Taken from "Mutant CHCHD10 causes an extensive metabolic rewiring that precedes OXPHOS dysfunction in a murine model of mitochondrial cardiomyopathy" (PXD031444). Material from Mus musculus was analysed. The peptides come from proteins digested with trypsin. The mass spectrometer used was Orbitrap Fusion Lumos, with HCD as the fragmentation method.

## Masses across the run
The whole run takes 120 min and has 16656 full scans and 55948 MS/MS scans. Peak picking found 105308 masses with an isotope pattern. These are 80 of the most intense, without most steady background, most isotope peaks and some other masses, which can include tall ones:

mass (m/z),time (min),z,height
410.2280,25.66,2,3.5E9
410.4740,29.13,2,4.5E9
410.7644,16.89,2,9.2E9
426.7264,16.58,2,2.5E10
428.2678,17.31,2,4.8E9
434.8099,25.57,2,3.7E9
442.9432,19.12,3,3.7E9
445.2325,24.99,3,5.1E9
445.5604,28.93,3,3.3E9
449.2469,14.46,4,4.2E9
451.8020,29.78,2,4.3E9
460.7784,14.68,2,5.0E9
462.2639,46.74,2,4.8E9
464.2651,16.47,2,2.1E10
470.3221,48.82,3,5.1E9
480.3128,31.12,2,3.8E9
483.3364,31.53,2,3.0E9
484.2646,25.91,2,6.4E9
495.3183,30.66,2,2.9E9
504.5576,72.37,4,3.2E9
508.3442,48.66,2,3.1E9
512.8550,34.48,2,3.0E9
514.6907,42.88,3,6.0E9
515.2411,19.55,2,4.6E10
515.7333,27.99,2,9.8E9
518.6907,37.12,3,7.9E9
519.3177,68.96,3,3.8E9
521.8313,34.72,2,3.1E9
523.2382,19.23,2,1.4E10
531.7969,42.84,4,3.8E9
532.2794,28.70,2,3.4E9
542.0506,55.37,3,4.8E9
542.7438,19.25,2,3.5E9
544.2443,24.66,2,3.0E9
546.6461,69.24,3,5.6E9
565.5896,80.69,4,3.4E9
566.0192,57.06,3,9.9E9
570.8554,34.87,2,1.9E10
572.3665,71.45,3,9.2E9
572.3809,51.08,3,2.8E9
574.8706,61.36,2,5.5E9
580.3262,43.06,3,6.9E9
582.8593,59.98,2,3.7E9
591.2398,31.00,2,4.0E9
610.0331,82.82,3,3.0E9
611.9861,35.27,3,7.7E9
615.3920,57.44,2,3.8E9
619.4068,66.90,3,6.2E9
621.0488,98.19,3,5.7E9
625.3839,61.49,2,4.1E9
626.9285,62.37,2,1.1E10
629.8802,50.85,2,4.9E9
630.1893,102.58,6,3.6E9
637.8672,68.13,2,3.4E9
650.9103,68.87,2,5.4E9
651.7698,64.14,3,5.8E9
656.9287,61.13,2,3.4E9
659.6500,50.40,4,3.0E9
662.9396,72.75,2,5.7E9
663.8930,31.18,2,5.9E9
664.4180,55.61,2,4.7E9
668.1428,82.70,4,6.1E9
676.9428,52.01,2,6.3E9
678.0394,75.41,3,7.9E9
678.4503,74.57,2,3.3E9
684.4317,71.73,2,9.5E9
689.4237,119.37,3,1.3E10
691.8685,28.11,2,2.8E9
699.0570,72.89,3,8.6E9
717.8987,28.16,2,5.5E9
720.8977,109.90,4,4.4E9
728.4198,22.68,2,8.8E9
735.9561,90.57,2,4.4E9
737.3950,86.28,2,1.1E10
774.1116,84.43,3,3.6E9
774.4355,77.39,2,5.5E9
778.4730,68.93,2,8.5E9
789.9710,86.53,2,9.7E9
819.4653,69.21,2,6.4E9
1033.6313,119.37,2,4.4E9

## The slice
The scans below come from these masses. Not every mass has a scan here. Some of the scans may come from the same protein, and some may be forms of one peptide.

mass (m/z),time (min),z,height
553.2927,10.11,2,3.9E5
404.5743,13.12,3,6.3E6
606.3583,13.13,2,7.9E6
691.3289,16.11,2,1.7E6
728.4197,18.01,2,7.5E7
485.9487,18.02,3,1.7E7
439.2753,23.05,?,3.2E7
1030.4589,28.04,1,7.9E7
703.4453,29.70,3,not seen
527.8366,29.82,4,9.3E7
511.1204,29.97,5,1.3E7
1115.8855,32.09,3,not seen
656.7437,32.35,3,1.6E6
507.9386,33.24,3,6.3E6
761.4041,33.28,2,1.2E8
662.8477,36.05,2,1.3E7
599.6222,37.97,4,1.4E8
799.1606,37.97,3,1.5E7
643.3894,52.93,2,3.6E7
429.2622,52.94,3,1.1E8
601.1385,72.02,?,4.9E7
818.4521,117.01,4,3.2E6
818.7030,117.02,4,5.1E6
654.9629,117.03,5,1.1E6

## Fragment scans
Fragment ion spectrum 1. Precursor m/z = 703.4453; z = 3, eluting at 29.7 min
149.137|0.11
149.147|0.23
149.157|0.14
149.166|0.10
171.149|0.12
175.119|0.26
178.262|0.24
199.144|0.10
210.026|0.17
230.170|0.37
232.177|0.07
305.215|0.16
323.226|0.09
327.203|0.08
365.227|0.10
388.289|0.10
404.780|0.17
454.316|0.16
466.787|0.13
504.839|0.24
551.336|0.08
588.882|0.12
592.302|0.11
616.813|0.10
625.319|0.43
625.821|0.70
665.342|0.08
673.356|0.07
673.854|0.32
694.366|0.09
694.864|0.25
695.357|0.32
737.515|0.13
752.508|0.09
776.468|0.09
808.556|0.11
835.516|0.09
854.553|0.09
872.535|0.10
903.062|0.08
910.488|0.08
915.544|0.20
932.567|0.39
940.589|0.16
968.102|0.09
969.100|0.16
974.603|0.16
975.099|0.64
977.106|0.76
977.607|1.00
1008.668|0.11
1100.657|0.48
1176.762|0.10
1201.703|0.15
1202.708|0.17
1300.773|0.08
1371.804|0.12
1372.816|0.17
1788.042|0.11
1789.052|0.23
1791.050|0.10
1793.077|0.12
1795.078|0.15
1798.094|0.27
Possible peptides:
#1 (tmtpro)-K(tmtpro)AVTPAPPMK(tmtpro)R [firm]
From: NADH dehydrogenase [ubiquinone] 1 alpha subcomplex subunit 7 (Ndufa7, Q9Z1P6)
Labelled peaks:
* 175.119 = y1
* 835.516 = y4
* 932.567 = y5
* 466.787 = y5^2
* 1100.657 = y7
* 1201.703 = y8
* 1300.773 = y9
* 1371.804 = y10
* 737.515 = b1
* 808.556 = b2
* 404.780 = b2^2
* 454.316 = b3^2
* 1008.668 = b4
* 504.839 = b4^2
* 1176.762 = b6
* 588.882 = b6^2
* 915.544 = y5-NH3
* 305.215 = cleaved tag
* 1202.708 = y8 iso1
* 1372.816 = y10 iso1

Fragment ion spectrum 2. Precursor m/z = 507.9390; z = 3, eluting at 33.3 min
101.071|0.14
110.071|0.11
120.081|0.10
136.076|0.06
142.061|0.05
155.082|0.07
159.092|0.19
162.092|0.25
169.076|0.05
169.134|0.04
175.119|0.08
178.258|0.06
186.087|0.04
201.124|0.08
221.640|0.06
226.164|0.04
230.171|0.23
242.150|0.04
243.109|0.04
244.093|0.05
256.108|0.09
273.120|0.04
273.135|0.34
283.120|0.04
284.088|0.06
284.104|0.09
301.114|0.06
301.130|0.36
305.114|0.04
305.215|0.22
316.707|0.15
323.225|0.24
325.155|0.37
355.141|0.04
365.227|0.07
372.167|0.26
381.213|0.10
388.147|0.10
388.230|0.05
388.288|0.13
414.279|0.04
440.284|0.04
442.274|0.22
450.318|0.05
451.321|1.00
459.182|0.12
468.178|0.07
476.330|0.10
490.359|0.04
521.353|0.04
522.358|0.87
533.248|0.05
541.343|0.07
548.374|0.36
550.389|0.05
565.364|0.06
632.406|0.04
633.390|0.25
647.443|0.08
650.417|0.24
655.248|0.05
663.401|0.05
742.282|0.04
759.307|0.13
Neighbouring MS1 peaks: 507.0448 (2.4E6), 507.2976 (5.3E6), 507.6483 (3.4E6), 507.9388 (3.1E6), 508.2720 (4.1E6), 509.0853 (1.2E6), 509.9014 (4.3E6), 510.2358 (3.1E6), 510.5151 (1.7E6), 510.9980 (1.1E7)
Possible peptides:
#1 NWASGQDLQAK(tmtpro) [firm]
From: NADH dehydrogenase [ubiquinone] 1 alpha subcomplex subunit 7 (Ndufa7, Q9Z1P6)
Labelled peaks:
* 451.321 = y1
* 226.164 = y1^2
* 522.358 = y2
* 650.417 = y3
* 301.130 = b2
* 372.167 = b3
* 759.307 = b7
* 632.406 = y3-H2O
* 633.390 = y3-NH3
* 283.120 = b2-H2O
* 284.104 = b2-NH3
* 355.141 = b3-NH3
* 742.282 = b7-NH3
* 273.135 = a2
* 186.087 = int(GQ)
* 242.150 = int(LQ)
* 244.093 = int(QD)
* 273.120 = int(SGQ)
* 301.114 = int(GQD)
* 388.147 = int(SGQD)
* 101.071 = imm. Q
* 159.092 = imm. W
* 305.215 = cleaved tag

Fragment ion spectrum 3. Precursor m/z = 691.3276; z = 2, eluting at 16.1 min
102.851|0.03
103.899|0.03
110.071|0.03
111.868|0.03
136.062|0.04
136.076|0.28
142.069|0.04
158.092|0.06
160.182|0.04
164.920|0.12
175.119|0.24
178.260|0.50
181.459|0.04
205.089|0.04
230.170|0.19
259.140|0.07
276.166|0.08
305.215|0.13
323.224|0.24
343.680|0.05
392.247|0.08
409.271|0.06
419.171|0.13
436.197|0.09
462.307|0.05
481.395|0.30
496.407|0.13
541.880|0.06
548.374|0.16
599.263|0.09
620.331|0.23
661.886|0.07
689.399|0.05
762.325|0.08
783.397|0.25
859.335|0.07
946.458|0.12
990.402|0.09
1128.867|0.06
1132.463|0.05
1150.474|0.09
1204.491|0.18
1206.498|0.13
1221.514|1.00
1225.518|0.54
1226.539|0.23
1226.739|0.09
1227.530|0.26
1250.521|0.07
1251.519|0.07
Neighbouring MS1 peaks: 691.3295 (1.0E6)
Possible peptides:
#1 (tmtpro)-SNNYYC(cam)TR [firm]
From: NADH dehydrogenase [ubiquinone] 1 alpha subcomplex subunit 7 (Ndufa7, Q9Z1P6)
Labelled peaks:
* 175.119 = y1
* 276.166 = y2
* 436.197 = y3
* 599.263 = y4
* 762.325 = y5
* 990.402 = y7
* 392.247 = b1
* 620.331 = b3
* 783.397 = b4
* 946.458 = b5
* 158.092 = y1-NH3
* 259.140 = y2-NH3
* 419.171 = y3-NH3
* 859.335 = y6-NH3
* 136.076 = imm. Y
* 305.215 = cleaved tag

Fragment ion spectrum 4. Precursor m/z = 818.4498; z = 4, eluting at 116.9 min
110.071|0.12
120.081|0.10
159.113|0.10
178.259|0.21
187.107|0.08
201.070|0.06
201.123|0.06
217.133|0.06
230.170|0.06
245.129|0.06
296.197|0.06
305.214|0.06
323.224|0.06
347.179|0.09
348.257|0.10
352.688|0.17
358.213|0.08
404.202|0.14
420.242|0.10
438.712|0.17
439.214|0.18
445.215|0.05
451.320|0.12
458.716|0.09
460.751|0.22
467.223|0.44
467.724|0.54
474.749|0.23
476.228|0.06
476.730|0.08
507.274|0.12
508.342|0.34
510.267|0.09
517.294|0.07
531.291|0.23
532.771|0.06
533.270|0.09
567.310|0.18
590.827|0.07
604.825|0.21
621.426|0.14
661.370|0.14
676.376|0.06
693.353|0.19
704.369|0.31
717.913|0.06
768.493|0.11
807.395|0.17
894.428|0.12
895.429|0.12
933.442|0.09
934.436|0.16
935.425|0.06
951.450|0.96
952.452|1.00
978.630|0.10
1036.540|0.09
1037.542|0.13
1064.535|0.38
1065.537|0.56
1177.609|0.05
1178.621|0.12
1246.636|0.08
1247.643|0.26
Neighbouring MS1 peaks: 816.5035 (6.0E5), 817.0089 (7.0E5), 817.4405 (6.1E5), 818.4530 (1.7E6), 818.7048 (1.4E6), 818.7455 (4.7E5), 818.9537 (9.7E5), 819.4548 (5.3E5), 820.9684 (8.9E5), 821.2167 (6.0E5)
Possible peptides:
#1 (tmtpro)-FDHPFLFIIFEEHTQSPIFLGK(tmtpro) [firm]
From: Alpha-1-antitrypsin 1-1 (Serpina1a, P07758)
Labelled peaks:
* 451.320 = y1
* 508.342 = y2
* 621.426 = y3
* 768.493 = y4
* 978.630 = y6
* 567.310 = b2
* 704.369 = b3
* 352.688 = b3^2
* 474.749 = b5^2
* 531.291 = b6^2
* 604.825 = b7^2
* 661.370 = b8^2
* 717.913 = b9^2
* 676.376 = a3
* 358.213 = int(PFL)
* 110.071 = imm. H
* 120.081 = imm. F
* 305.214 = cleaved tag

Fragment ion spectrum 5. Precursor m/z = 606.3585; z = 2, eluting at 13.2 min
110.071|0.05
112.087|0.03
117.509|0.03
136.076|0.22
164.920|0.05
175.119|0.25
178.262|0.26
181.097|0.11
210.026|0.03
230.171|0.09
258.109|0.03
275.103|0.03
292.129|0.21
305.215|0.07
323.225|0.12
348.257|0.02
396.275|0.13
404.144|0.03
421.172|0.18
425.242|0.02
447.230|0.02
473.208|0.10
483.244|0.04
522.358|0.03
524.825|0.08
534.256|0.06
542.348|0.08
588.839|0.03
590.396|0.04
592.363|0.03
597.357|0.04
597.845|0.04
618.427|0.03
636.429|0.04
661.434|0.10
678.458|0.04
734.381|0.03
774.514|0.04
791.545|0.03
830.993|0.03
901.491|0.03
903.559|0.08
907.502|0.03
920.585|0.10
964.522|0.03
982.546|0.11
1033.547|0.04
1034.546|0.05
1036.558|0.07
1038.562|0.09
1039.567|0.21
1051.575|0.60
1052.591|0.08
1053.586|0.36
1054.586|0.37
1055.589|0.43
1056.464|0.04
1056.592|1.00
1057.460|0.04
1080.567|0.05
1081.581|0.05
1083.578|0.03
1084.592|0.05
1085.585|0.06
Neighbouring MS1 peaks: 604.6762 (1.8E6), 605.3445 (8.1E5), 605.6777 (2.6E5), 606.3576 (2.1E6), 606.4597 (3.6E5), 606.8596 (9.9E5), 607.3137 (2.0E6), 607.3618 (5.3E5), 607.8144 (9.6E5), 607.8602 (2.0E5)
Possible peptides:
#1 YQEIAK(tmtpro)R [firm]
From: NADH dehydrogenase [ubiquinone] 1 alpha subcomplex subunit 7 (Ndufa7, Q9Z1P6)
Labelled peaks:
* 175.119 = y1
* 678.458 = y3
* 791.545 = y4
* 396.275 = y4^2
* 920.585 = y5
* 524.825 = y6^2
* 292.129 = b2
* 421.172 = b3
* 534.256 = b4
* 590.396 = y2-NH3
* 661.434 = y3-NH3
* 774.514 = y4-NH3
* 903.559 = y5-NH3
* 275.103 = b2-NH3
* 404.144 = b3-NH3
* 597.357 = precursor-H2O^2
* 597.845 = precursor-NH3^2
* 112.087 = imm. R-NH3
* 136.076 = imm. Y
* 305.215 = cleaved tag

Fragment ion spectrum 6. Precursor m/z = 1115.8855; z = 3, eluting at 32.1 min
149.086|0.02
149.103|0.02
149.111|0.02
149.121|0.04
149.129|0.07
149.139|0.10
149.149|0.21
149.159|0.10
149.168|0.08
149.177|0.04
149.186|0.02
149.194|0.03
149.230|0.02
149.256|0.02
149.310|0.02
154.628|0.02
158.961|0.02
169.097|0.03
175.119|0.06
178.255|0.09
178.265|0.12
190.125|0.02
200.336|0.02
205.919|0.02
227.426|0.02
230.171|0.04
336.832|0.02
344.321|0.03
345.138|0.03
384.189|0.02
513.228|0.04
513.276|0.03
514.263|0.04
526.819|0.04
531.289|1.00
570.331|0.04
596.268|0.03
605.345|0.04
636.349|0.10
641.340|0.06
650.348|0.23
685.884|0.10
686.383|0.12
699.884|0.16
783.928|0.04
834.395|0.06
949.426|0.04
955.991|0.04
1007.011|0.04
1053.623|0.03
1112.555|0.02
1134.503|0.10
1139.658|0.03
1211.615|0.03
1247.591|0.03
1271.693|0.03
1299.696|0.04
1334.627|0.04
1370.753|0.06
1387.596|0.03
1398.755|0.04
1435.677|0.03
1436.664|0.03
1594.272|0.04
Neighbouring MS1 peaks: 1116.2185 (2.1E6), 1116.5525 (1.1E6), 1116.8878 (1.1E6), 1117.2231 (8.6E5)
Possible peptides:
#1 (tmtpro)-GK(tmtpro)EESC(cam)VPASQETSLGQDTSDPASTR [firm]
From: A-kinase anchor protein 1, mitochondrial (Akap1, O08715)
Labelled peaks:
* 175.119 = y1
* 531.289 = y5
* 834.395 = y8
* 949.426 = y9
* 1134.503 = y11
* 1247.591 = y12
* 1334.627 = y13
* 1435.677 = y14
* 526.819 = b4^2
* 1139.658 = b5
* 570.331 = b5^2
* 1299.696 = b6
* 650.348 = b6^2
* 1398.755 = b7
* 699.884 = b7^2
* 783.928 = b9^2
* 955.991 = b12^2
* 513.276 = y5-H2O
* 514.263 = y5-NH3
* 641.340 = b6-H2O^2
* 1271.693 = a6
* 1370.753 = a7
* 169.097 = int(PA)
* 345.138 = int(SQE)
* 384.189 = int(PASQ)
* 513.228 = int(PASQE)

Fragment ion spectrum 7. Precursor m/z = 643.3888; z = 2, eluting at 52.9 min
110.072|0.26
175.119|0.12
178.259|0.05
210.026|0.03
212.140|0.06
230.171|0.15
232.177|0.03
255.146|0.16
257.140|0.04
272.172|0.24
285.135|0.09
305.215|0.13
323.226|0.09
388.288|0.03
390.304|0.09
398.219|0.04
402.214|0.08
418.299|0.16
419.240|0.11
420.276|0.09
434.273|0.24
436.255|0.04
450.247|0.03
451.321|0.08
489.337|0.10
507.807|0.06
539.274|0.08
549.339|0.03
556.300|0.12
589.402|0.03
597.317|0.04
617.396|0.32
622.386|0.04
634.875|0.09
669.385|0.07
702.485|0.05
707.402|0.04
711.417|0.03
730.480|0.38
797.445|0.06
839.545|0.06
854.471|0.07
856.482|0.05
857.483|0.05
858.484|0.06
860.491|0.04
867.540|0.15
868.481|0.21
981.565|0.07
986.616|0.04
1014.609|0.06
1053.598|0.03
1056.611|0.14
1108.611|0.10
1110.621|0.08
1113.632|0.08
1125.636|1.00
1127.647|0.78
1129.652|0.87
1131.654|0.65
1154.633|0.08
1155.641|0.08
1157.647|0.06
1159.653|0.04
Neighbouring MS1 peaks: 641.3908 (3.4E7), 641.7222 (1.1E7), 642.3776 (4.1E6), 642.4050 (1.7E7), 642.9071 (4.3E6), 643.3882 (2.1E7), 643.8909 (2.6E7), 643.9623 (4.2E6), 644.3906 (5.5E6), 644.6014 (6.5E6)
Possible peptides:
#1 (tmtpro)-LAQIHFPR [firm]
From: Alpha-1-antitrypsin 1-1 (Serpina1a, P07758) (or a close relative)
Labelled peaks:
* 175.119 = y1
* 272.172 = y2
* 419.240 = y3
* 556.300 = y4
* 669.385 = y5
* 797.445 = y6
* 868.481 = y7
* 418.299 = b1
* 489.337 = b2
* 617.396 = b3
* 730.480 = b4
* 867.540 = b5
* 434.273 = b5^2
* 1014.609 = b6
* 507.807 = b6^2
* 255.146 = y2-NH3
* 402.214 = y3-NH3
* 539.274 = y4-NH3
* 390.304 = a1
* 589.402 = a3
* 702.485 = a4
* 839.545 = a5
* 986.616 = a6
* 634.875 = precursor-NH3^2
* 398.219 = int(IHF)
* 450.247 = int(AQIH)
* 110.072 = imm. H
* 305.215 = cleaved tag

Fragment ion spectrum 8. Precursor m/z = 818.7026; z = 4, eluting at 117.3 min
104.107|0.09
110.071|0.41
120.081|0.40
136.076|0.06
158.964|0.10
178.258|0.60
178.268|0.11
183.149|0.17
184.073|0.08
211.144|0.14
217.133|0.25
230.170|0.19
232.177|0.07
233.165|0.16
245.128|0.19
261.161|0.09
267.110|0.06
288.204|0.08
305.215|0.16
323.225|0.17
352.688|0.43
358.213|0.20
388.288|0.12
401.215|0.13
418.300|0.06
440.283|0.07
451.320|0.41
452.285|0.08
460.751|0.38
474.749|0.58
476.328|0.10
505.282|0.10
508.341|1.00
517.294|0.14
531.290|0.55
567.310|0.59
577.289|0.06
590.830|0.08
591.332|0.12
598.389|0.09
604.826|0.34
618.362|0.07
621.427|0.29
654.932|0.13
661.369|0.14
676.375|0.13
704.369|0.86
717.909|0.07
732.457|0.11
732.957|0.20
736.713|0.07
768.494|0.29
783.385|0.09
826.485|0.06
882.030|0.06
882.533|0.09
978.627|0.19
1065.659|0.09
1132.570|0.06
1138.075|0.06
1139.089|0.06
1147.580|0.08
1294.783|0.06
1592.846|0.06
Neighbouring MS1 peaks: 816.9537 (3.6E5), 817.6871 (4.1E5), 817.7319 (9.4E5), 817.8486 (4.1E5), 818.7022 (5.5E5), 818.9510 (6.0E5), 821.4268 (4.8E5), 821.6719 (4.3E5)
Possible peptides:
#1 (tmtpro)-FDHPFLFIIFEEHTQSPIFLGK(tmtpro) with an M+1 precursor [good]
From: Alpha-1-antitrypsin 1-1 (Serpina1a, P07758)
Labelled peaks:
* 451.320 = y1
* 508.341 = y2
* 621.427 = y3
* 768.494 = y4
* 978.627 = y6
* 1065.659 = y7
* 452.285 = b1
* 567.310 = b2
* 704.369 = b3
* 352.688 = b3^2
* 401.215 = b4^2
* 474.749 = b5^2
* 531.290 = b6^2
* 604.826 = b7^2
* 661.369 = b8^2
* 717.909 = b9^2
* 1138.075 = b16-H2O^2
* 676.375 = a3
* 183.149 = int(PI-CO)
* 211.144 = int(PI)
* 217.133 = int(PF-CO)
* 233.165 = int(FL-CO)
* 245.128 = int(PF)
* 261.161 = int(FL)
* 267.110 = int(EH)
* 358.213 = int(PFL)
* 505.282 = int(PFLF)
* 618.362 = int(PFLFI)
* 110.071 = imm. H
* 120.081 = imm. F
* 305.215 = cleaved tag

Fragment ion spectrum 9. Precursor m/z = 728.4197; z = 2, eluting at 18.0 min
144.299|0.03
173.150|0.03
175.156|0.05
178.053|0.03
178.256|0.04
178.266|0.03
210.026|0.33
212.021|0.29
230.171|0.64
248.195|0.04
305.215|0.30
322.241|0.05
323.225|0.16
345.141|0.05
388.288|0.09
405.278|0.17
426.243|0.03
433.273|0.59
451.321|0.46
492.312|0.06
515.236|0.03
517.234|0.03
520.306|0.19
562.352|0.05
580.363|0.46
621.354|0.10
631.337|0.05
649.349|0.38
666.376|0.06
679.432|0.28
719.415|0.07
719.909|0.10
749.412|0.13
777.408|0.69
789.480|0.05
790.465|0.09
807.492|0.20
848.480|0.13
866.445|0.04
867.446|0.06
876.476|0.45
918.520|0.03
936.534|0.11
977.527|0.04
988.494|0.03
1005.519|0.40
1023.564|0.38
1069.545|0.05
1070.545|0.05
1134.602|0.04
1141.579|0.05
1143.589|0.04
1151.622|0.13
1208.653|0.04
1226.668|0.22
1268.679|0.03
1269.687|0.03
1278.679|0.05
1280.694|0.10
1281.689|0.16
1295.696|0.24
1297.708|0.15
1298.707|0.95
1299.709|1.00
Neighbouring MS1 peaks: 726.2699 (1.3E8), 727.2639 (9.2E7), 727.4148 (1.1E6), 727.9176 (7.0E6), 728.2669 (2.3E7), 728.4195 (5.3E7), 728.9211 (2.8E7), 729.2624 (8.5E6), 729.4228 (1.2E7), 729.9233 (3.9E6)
Possible peptides:
#1 (tmtpro)-QSEQVEK(tmtpro) [firm]
From: Clathrin light chain B (Cltb, Q6IRU5)
Labelled peaks:
* 451.321 = y1
* 580.363 = y2
* 679.432 = y3
* 807.492 = y4
* 936.534 = y5
* 1023.564 = y6
* 433.273 = b1
* 520.306 = b2
* 649.349 = b3
* 777.408 = b4
* 876.476 = b5
* 1005.519 = b6
* 562.352 = y2-H2O
* 789.480 = y4-H2O
* 790.465 = y4-NH3
* 918.520 = y5-H2O
* 631.337 = b3-H2O
* 988.494 = b6-NH3
* 405.278 = a1
* 492.312 = a2
* 621.354 = a3
* 749.412 = a4
* 848.480 = a5
* 977.527 = a6
* 719.415 = precursor-H2O^2
* 719.909 = precursor-NH3^2
* 345.141 = int(SEQ)
* 305.215 = cleaved tag

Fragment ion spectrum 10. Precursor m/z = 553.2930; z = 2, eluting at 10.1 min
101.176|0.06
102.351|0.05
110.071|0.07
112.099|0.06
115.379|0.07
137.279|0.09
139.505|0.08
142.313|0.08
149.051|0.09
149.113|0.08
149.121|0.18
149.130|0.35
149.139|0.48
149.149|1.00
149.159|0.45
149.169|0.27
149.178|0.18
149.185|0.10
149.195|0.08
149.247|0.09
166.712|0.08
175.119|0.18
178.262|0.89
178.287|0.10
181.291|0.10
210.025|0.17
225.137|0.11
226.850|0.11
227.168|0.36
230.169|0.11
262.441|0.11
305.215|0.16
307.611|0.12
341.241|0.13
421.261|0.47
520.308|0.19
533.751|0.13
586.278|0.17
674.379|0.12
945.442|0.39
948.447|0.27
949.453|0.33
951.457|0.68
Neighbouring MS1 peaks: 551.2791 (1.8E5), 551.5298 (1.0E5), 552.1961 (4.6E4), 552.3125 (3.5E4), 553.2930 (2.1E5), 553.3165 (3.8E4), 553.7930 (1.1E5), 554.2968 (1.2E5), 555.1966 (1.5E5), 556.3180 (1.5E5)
Possible peptides:
#1 (tmtpro)-SQPGPC(cam)R [tentative]
From: A-kinase anchor protein 1, mitochondrial (Akap1, O08715), if the peptide is right
Labelled peaks:
* 175.119 = y1
* 586.278 = y5
* 520.308 = b2
* 674.379 = b4
* 305.215 = cleaved tag

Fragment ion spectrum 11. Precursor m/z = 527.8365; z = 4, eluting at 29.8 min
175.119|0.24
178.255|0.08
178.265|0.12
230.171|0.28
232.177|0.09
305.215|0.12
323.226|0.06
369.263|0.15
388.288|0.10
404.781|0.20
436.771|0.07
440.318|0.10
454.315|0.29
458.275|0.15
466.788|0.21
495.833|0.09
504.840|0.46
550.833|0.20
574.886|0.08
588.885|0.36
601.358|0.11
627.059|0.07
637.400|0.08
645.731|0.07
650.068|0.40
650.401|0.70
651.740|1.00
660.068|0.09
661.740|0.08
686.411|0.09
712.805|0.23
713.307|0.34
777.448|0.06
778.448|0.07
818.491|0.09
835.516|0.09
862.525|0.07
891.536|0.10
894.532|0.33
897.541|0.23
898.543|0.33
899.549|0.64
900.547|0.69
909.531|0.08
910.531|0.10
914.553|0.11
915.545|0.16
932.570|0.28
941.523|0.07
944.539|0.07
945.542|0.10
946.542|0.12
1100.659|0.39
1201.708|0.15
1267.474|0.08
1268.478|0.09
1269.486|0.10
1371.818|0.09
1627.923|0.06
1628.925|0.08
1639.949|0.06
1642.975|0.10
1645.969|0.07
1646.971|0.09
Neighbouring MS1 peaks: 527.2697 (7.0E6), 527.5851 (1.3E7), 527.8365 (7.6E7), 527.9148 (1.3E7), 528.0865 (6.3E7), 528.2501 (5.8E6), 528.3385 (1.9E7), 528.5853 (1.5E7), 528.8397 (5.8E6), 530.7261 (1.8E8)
The same neutral mass as scan 1, at another charge and at about the same time. Recurring here: scan 1's b6^2, y1, y4, y5, y5^2, y7, y8 and y10.
Possible peptides:
#1 (tmtpro)-K(tmtpro)AVTPAPPMK(tmtpro)R [firm]
From: NADH dehydrogenase [ubiquinone] 1 alpha subcomplex subunit 7 (Ndufa7, Q9Z1P6)
Labelled peaks:
* 175.119 = y1
* 835.516 = y4
* 932.570 = y5
* 466.788 = y5^2
* 1100.659 = y7
* 550.833 = y7^2
* 1201.708 = y8
* 601.358 = y8^2
* 1371.818 = y10
* 686.411 = y10^2
* 369.263 = b1^2
* 404.781 = b2^2
* 454.315 = b3^2
* 504.840 = b4^2
* 588.885 = b6^2
* 818.491 = y4-NH3
* 915.545 = y5-NH3
* 458.275 = y5-NH3^2
* 495.833 = b4-H2O^2
* 305.215 = cleaved tag

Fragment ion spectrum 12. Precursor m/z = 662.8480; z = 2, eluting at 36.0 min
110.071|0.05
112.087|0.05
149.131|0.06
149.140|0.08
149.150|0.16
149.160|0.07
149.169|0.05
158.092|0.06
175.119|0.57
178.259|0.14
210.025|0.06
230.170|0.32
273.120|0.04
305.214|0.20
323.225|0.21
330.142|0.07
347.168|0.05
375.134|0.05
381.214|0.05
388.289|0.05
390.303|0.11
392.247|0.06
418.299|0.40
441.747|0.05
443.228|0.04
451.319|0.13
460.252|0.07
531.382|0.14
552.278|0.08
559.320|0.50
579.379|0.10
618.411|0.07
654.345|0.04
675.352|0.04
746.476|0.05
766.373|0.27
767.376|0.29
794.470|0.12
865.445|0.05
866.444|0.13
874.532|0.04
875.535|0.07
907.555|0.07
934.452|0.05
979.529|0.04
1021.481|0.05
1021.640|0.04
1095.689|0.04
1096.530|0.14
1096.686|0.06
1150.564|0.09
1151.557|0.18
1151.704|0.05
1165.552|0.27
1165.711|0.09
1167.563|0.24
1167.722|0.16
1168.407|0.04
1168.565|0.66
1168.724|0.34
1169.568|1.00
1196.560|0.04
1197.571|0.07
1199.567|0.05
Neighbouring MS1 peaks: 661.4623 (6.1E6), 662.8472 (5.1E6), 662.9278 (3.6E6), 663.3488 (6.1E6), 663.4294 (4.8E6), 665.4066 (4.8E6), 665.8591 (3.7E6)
Possible peptides:
#1 (tmtpro)-SC(cam)VDVLGDR [firm]
From: Complement component C9 (C9, P06683)
Labelled peaks:
* 175.119 = y1
* 347.168 = y3
* 460.252 = y4
* 559.320 = y5
* 392.247 = b1
* 552.278 = b2
* 766.373 = b4
* 865.445 = b5
* 158.092 = y1-NH3
* 273.120 = y2-NH3
* 330.142 = y3-NH3
* 443.228 = y4-NH3
* 375.134 = int(C(cam)VD)
* 112.087 = imm. R-NH3
* 305.214 = cleaved tag

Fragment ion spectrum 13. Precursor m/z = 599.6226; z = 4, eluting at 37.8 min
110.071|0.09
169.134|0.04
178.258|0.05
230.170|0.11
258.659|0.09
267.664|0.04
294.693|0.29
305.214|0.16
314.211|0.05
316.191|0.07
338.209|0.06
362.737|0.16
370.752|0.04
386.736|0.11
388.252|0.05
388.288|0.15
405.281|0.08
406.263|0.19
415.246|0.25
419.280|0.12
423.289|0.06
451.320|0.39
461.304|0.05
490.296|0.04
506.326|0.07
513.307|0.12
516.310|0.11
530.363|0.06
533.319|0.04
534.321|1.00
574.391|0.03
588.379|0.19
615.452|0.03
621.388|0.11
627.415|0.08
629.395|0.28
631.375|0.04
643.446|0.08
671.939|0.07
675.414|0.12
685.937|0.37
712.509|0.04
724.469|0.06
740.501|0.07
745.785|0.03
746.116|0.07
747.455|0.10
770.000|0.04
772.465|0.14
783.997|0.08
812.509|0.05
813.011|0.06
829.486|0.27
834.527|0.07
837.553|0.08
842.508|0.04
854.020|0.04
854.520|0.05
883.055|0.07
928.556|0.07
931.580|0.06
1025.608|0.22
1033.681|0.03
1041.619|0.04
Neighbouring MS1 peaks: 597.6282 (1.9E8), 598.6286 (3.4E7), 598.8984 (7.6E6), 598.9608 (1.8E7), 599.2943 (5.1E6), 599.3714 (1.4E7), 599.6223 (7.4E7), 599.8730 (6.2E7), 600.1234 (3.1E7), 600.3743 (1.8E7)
Possible peptides:
#1 (tmtpro)-TQPPPK(tmtpro)LPVGPSHK(tmtpro) [firm]
From: NADH dehydrogenase [ubiquinone] 1 alpha subcomplex subunit 7 (Ndufa7, Q9Z1P6)
Labelled peaks:
* 451.320 = y1
* 588.379 = y2
* 294.693 = y2^2
* 675.414 = y3
* 338.209 = y3^2
* 772.465 = y4
* 386.736 = y4^2
* 829.486 = y5
* 415.246 = y5^2
* 928.556 = y6
* 1025.608 = y7
* 513.307 = y7^2
* 834.527 = y10^2
* 883.055 = y11^2
* 931.580 = y12^2
* 621.388 = y12^3
* 406.263 = b1
* 534.321 = b2
* 631.375 = b3
* 629.395 = b6^2
* 685.937 = b7^2
* 783.997 = b9^2
* 812.509 = b10^2
* 516.310 = b2-H2O
* 506.326 = a2
* 530.363 = int(PK(tmtpro))
* 627.415 = int(PPK(tmtpro))
* 643.446 = int(PK(tmtpro)L)
* 724.469 = int(PPPK(tmtpro))
* 740.501 = int(PPK(tmtpro)L)
* 837.553 = int(PPPK(tmtpro)L)
* 110.071 = imm. H
* 305.214 = cleaved tag
* 813.011 = b10^2 iso1

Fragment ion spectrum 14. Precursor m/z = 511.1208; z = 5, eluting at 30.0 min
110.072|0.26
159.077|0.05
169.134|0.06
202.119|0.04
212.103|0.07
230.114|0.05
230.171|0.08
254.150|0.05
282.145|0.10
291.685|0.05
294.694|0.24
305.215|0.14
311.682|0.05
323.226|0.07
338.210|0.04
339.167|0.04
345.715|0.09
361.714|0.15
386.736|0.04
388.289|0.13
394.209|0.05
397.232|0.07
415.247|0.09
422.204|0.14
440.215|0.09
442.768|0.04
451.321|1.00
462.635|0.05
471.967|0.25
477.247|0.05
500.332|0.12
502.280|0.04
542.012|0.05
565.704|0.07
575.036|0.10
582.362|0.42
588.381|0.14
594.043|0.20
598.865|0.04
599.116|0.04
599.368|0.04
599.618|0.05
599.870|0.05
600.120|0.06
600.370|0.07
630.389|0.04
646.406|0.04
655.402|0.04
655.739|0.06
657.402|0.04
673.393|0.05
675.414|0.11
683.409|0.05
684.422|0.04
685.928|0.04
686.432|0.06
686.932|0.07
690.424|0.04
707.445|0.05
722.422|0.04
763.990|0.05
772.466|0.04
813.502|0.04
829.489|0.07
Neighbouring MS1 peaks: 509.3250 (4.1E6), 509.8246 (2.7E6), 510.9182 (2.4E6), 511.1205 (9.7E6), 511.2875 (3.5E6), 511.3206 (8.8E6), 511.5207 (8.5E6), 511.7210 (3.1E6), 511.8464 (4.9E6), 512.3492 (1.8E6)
Against scan 13, the neutral mass is about 156.11 Da heavier. Shared peaks include that scan's y2, y2^2, y3, y3^2, y4, y4^2, y5 and y5^2. Shifted by that mass, divided by the ion's charge: scan 13's b2 to 690.424 (b3 here), b6^2 to 707.445 (b7^2 here), b7^2 to 763.990 (b8^2 here).
Possible peptides:
#1 (tmtpro)-RTQPPPK(tmtpro)LPVGPSHK(tmtpro) [firm]
From: NADH dehydrogenase [ubiquinone] 1 alpha subcomplex subunit 7 (Ndufa7, Q9Z1P6)
Labelled peaks:
* 451.321 = y1
* 588.381 = y2
* 294.694 = y2^2
* 675.414 = y3
* 338.210 = y3^2
* 772.466 = y4
* 386.736 = y4^2
* 829.489 = y5
* 415.247 = y5^2
* 690.424 = b3
* 345.715 = b3^2
* 442.768 = b5^2
* 707.445 = b7^2
* 471.967 = b7^3
* 763.990 = b8^2
* 542.012 = b9^3
* 575.036 = b10^3
* 594.043 = b11^3
* 655.402 = b13^3
* 657.402 = y3-H2O
* 673.393 = b3-NH3
* 202.119 = int(TQ-CO)
* 212.103 = int(TQ-H2O)
* 230.114 = int(TQ)
* 254.150 = int(PVG)
* 110.072 = imm. H
* 305.215 = cleaved tag
* 655.739 = b13^3 iso1

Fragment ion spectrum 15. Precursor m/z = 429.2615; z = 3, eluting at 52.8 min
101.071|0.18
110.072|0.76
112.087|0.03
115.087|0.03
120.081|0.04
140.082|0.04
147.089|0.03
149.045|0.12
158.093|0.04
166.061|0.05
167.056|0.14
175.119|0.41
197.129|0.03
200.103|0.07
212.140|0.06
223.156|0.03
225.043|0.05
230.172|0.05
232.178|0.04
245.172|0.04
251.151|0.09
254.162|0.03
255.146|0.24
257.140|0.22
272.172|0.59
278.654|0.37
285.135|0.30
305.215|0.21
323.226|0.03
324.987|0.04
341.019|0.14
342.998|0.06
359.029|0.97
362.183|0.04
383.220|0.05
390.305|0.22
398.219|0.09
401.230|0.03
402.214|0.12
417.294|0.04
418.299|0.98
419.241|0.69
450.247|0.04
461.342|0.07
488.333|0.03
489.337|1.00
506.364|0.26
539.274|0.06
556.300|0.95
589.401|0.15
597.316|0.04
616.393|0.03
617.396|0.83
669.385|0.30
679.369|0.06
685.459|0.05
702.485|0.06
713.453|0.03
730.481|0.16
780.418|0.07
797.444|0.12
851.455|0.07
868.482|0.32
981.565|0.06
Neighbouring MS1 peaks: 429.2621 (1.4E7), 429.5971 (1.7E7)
Same neutral mass as scan 7, in a different charge state and at about the same time. Shared peaks include that scan's b4, y1, y2, y3, y4, y5, y6 and y7.
Possible peptides:
#1 (tmtpro)-LAQIHFPR [firm]
From: Alpha-1-antitrypsin 1-1 (Serpina1a, P07758) (or a close relative)
Labelled peaks:
* 175.119 = y1
* 272.172 = y2
* 419.241 = y3
* 556.300 = y4
* 278.654 = y4^2
* 669.385 = y5
* 797.444 = y6
* 868.482 = y7
* 418.299 = b1
* 489.337 = b2
* 617.396 = b3
* 730.481 = b4
* 158.093 = y1-NH3
* 254.162 = y2-H2O
* 255.146 = y2-NH3
* 401.230 = y3-H2O
* 402.214 = y3-NH3
* 539.274 = y4-NH3
* 780.418 = y6-NH3
* 851.455 = y7-NH3
* 713.453 = b4-NH3
* 390.305 = a1
* 461.342 = a2
* 589.401 = a3
* 702.485 = a4
* 200.103 = int(AQ)
* 223.156 = int(IH-CO)
* 251.151 = int(IH)
* 257.140 = int(HF-CO)
* 285.135 = int(HF)
* 398.219 = int(IHF)
* 450.247 = int(AQIH)
* 101.071 = imm. Q
* 110.072 = imm. H
* 112.087 = imm. R-NH3
* 120.081 = imm. F
* 305.215 = cleaved tag

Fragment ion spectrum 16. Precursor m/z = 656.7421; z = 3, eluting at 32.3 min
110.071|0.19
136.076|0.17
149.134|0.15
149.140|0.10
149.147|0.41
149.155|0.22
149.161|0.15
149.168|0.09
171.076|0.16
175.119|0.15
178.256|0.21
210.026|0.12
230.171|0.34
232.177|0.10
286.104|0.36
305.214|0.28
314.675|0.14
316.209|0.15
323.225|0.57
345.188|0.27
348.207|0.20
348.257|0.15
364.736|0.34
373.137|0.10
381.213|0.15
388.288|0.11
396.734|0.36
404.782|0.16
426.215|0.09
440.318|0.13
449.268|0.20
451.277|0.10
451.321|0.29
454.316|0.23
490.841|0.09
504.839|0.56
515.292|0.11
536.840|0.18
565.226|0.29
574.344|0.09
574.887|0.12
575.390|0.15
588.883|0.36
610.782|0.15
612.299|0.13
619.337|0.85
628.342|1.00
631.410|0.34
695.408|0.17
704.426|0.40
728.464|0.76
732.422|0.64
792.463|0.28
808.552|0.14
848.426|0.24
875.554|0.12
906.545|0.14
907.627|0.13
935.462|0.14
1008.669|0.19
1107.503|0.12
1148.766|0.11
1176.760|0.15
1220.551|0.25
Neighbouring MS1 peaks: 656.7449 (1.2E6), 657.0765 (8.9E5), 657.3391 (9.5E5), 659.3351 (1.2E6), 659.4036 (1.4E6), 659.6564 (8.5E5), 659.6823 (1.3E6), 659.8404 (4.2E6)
Relative to scan 1, the neutral mass is about 140.11 Da lighter. Recurring here: that scan's b2, b2^2, b3^2, b4, b4^2, b6 and b6^2. Moved by the same mass, divided by the ion's charge: scan 1's y4 to 695.408 (y3 here), y5 to 792.463 (y4 here), y5^2 to 396.734 (y4^2 here).
Possible peptides:
#1 (tmtpro)-K(tmtpro)AVTPAPPM(ox)K(tmtpro) [firm]
From: NADH dehydrogenase [ubiquinone] 1 alpha subcomplex subunit 7 (Ndufa7, Q9Z1P6)
Labelled peaks:
* 451.321 = y1
* 695.408 = y3
* 348.207 = y3^2
* 792.463 = y4
* 396.734 = y4^2
* 808.552 = b2
* 404.782 = b2^2
* 907.627 = b3
* 454.316 = b3^2
* 1008.669 = b4
* 504.839 = b4^2
* 1176.760 = b6
* 588.883 = b6^2
* 631.410 = y3-CH4SO
* 316.209 = y3-CH4SO^2
* 728.464 = y4-CH4SO
* 364.736 = y4-CH4SO^2
* 1148.766 = a6
* 305.214 = cleaved tag

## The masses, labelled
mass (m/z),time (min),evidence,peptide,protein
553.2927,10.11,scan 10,(tmtpro)-SQPGPC(cam)R (only a guess),"Akap1, if the peptide is right"
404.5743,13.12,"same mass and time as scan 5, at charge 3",YQEIAK(tmtpro)R,Ndufa7
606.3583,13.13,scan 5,YQEIAK(tmtpro)R,Ndufa7
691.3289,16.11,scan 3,(tmtpro)-SNNYYC(cam)TR,Ndufa7
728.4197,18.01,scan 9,(tmtpro)-QSEQVEK(tmtpro),Cltb
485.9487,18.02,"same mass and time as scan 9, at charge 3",(tmtpro)-QSEQVEK(tmtpro),Cltb
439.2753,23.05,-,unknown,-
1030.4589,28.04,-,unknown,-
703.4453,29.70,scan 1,(tmtpro)-K(tmtpro)AVTPAPPMK(tmtpro)R,Ndufa7
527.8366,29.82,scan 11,(tmtpro)-K(tmtpro)AVTPAPPMK(tmtpro)R,Ndufa7
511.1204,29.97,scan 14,(tmtpro)-RTQPPPK(tmtpro)LPVGPSHK(tmtpro),Ndufa7
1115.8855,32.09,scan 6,(tmtpro)-GK(tmtpro)EESC(cam)VPASQETSLGQDTSDPASTR,Akap1
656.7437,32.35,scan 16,(tmtpro)-K(tmtpro)AVTPAPPM(ox)K(tmtpro),Ndufa7
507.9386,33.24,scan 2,NWASGQDLQAK(tmtpro),Ndufa7
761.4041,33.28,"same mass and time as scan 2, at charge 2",NWASGQDLQAK(tmtpro),Ndufa7
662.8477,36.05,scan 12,(tmtpro)-SC(cam)VDVLGDR,C9
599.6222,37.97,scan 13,(tmtpro)-TQPPPK(tmtpro)LPVGPSHK(tmtpro),Ndufa7
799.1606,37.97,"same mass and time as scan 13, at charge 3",(tmtpro)-TQPPPK(tmtpro)LPVGPSHK(tmtpro),Ndufa7
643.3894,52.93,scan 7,(tmtpro)-LAQIHFPR,Serpina1a (or a close relative)
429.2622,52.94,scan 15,(tmtpro)-LAQIHFPR,Serpina1a (or a close relative)
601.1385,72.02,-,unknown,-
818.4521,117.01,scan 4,(tmtpro)-FDHPFLFIIFEEHTQSPIFLGK(tmtpro),Serpina1a
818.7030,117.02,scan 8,(tmtpro)-FDHPFLFIIFEEHTQSPIFLGK(tmtpro) with an M+1 precursor,Serpina1a
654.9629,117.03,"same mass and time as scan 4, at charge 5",(tmtpro)-FDHPFLFIIFEEHTQSPIFLGK(tmtpro),Serpina1a

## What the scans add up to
- Scans 1, 2, 3, 5, 11, 13, 14 and 16: 7 peptides of NADH dehydrogenase [ubiquinone] 1 alpha subcomplex subunit 7 (Ndufa7, Q9Z1P6). These scans cover residues 13-23, 28-48, 50-57 and 93-103 of its 113 residues.
- Scans 4, 7, 8 and 15: 2 peptides of Alpha-1-antitrypsin 1-1 (Serpina1a, P07758). These scans cover residues 301-308 and 385-406 of its 413 residues. 1 of the peptides could also come from a close relative.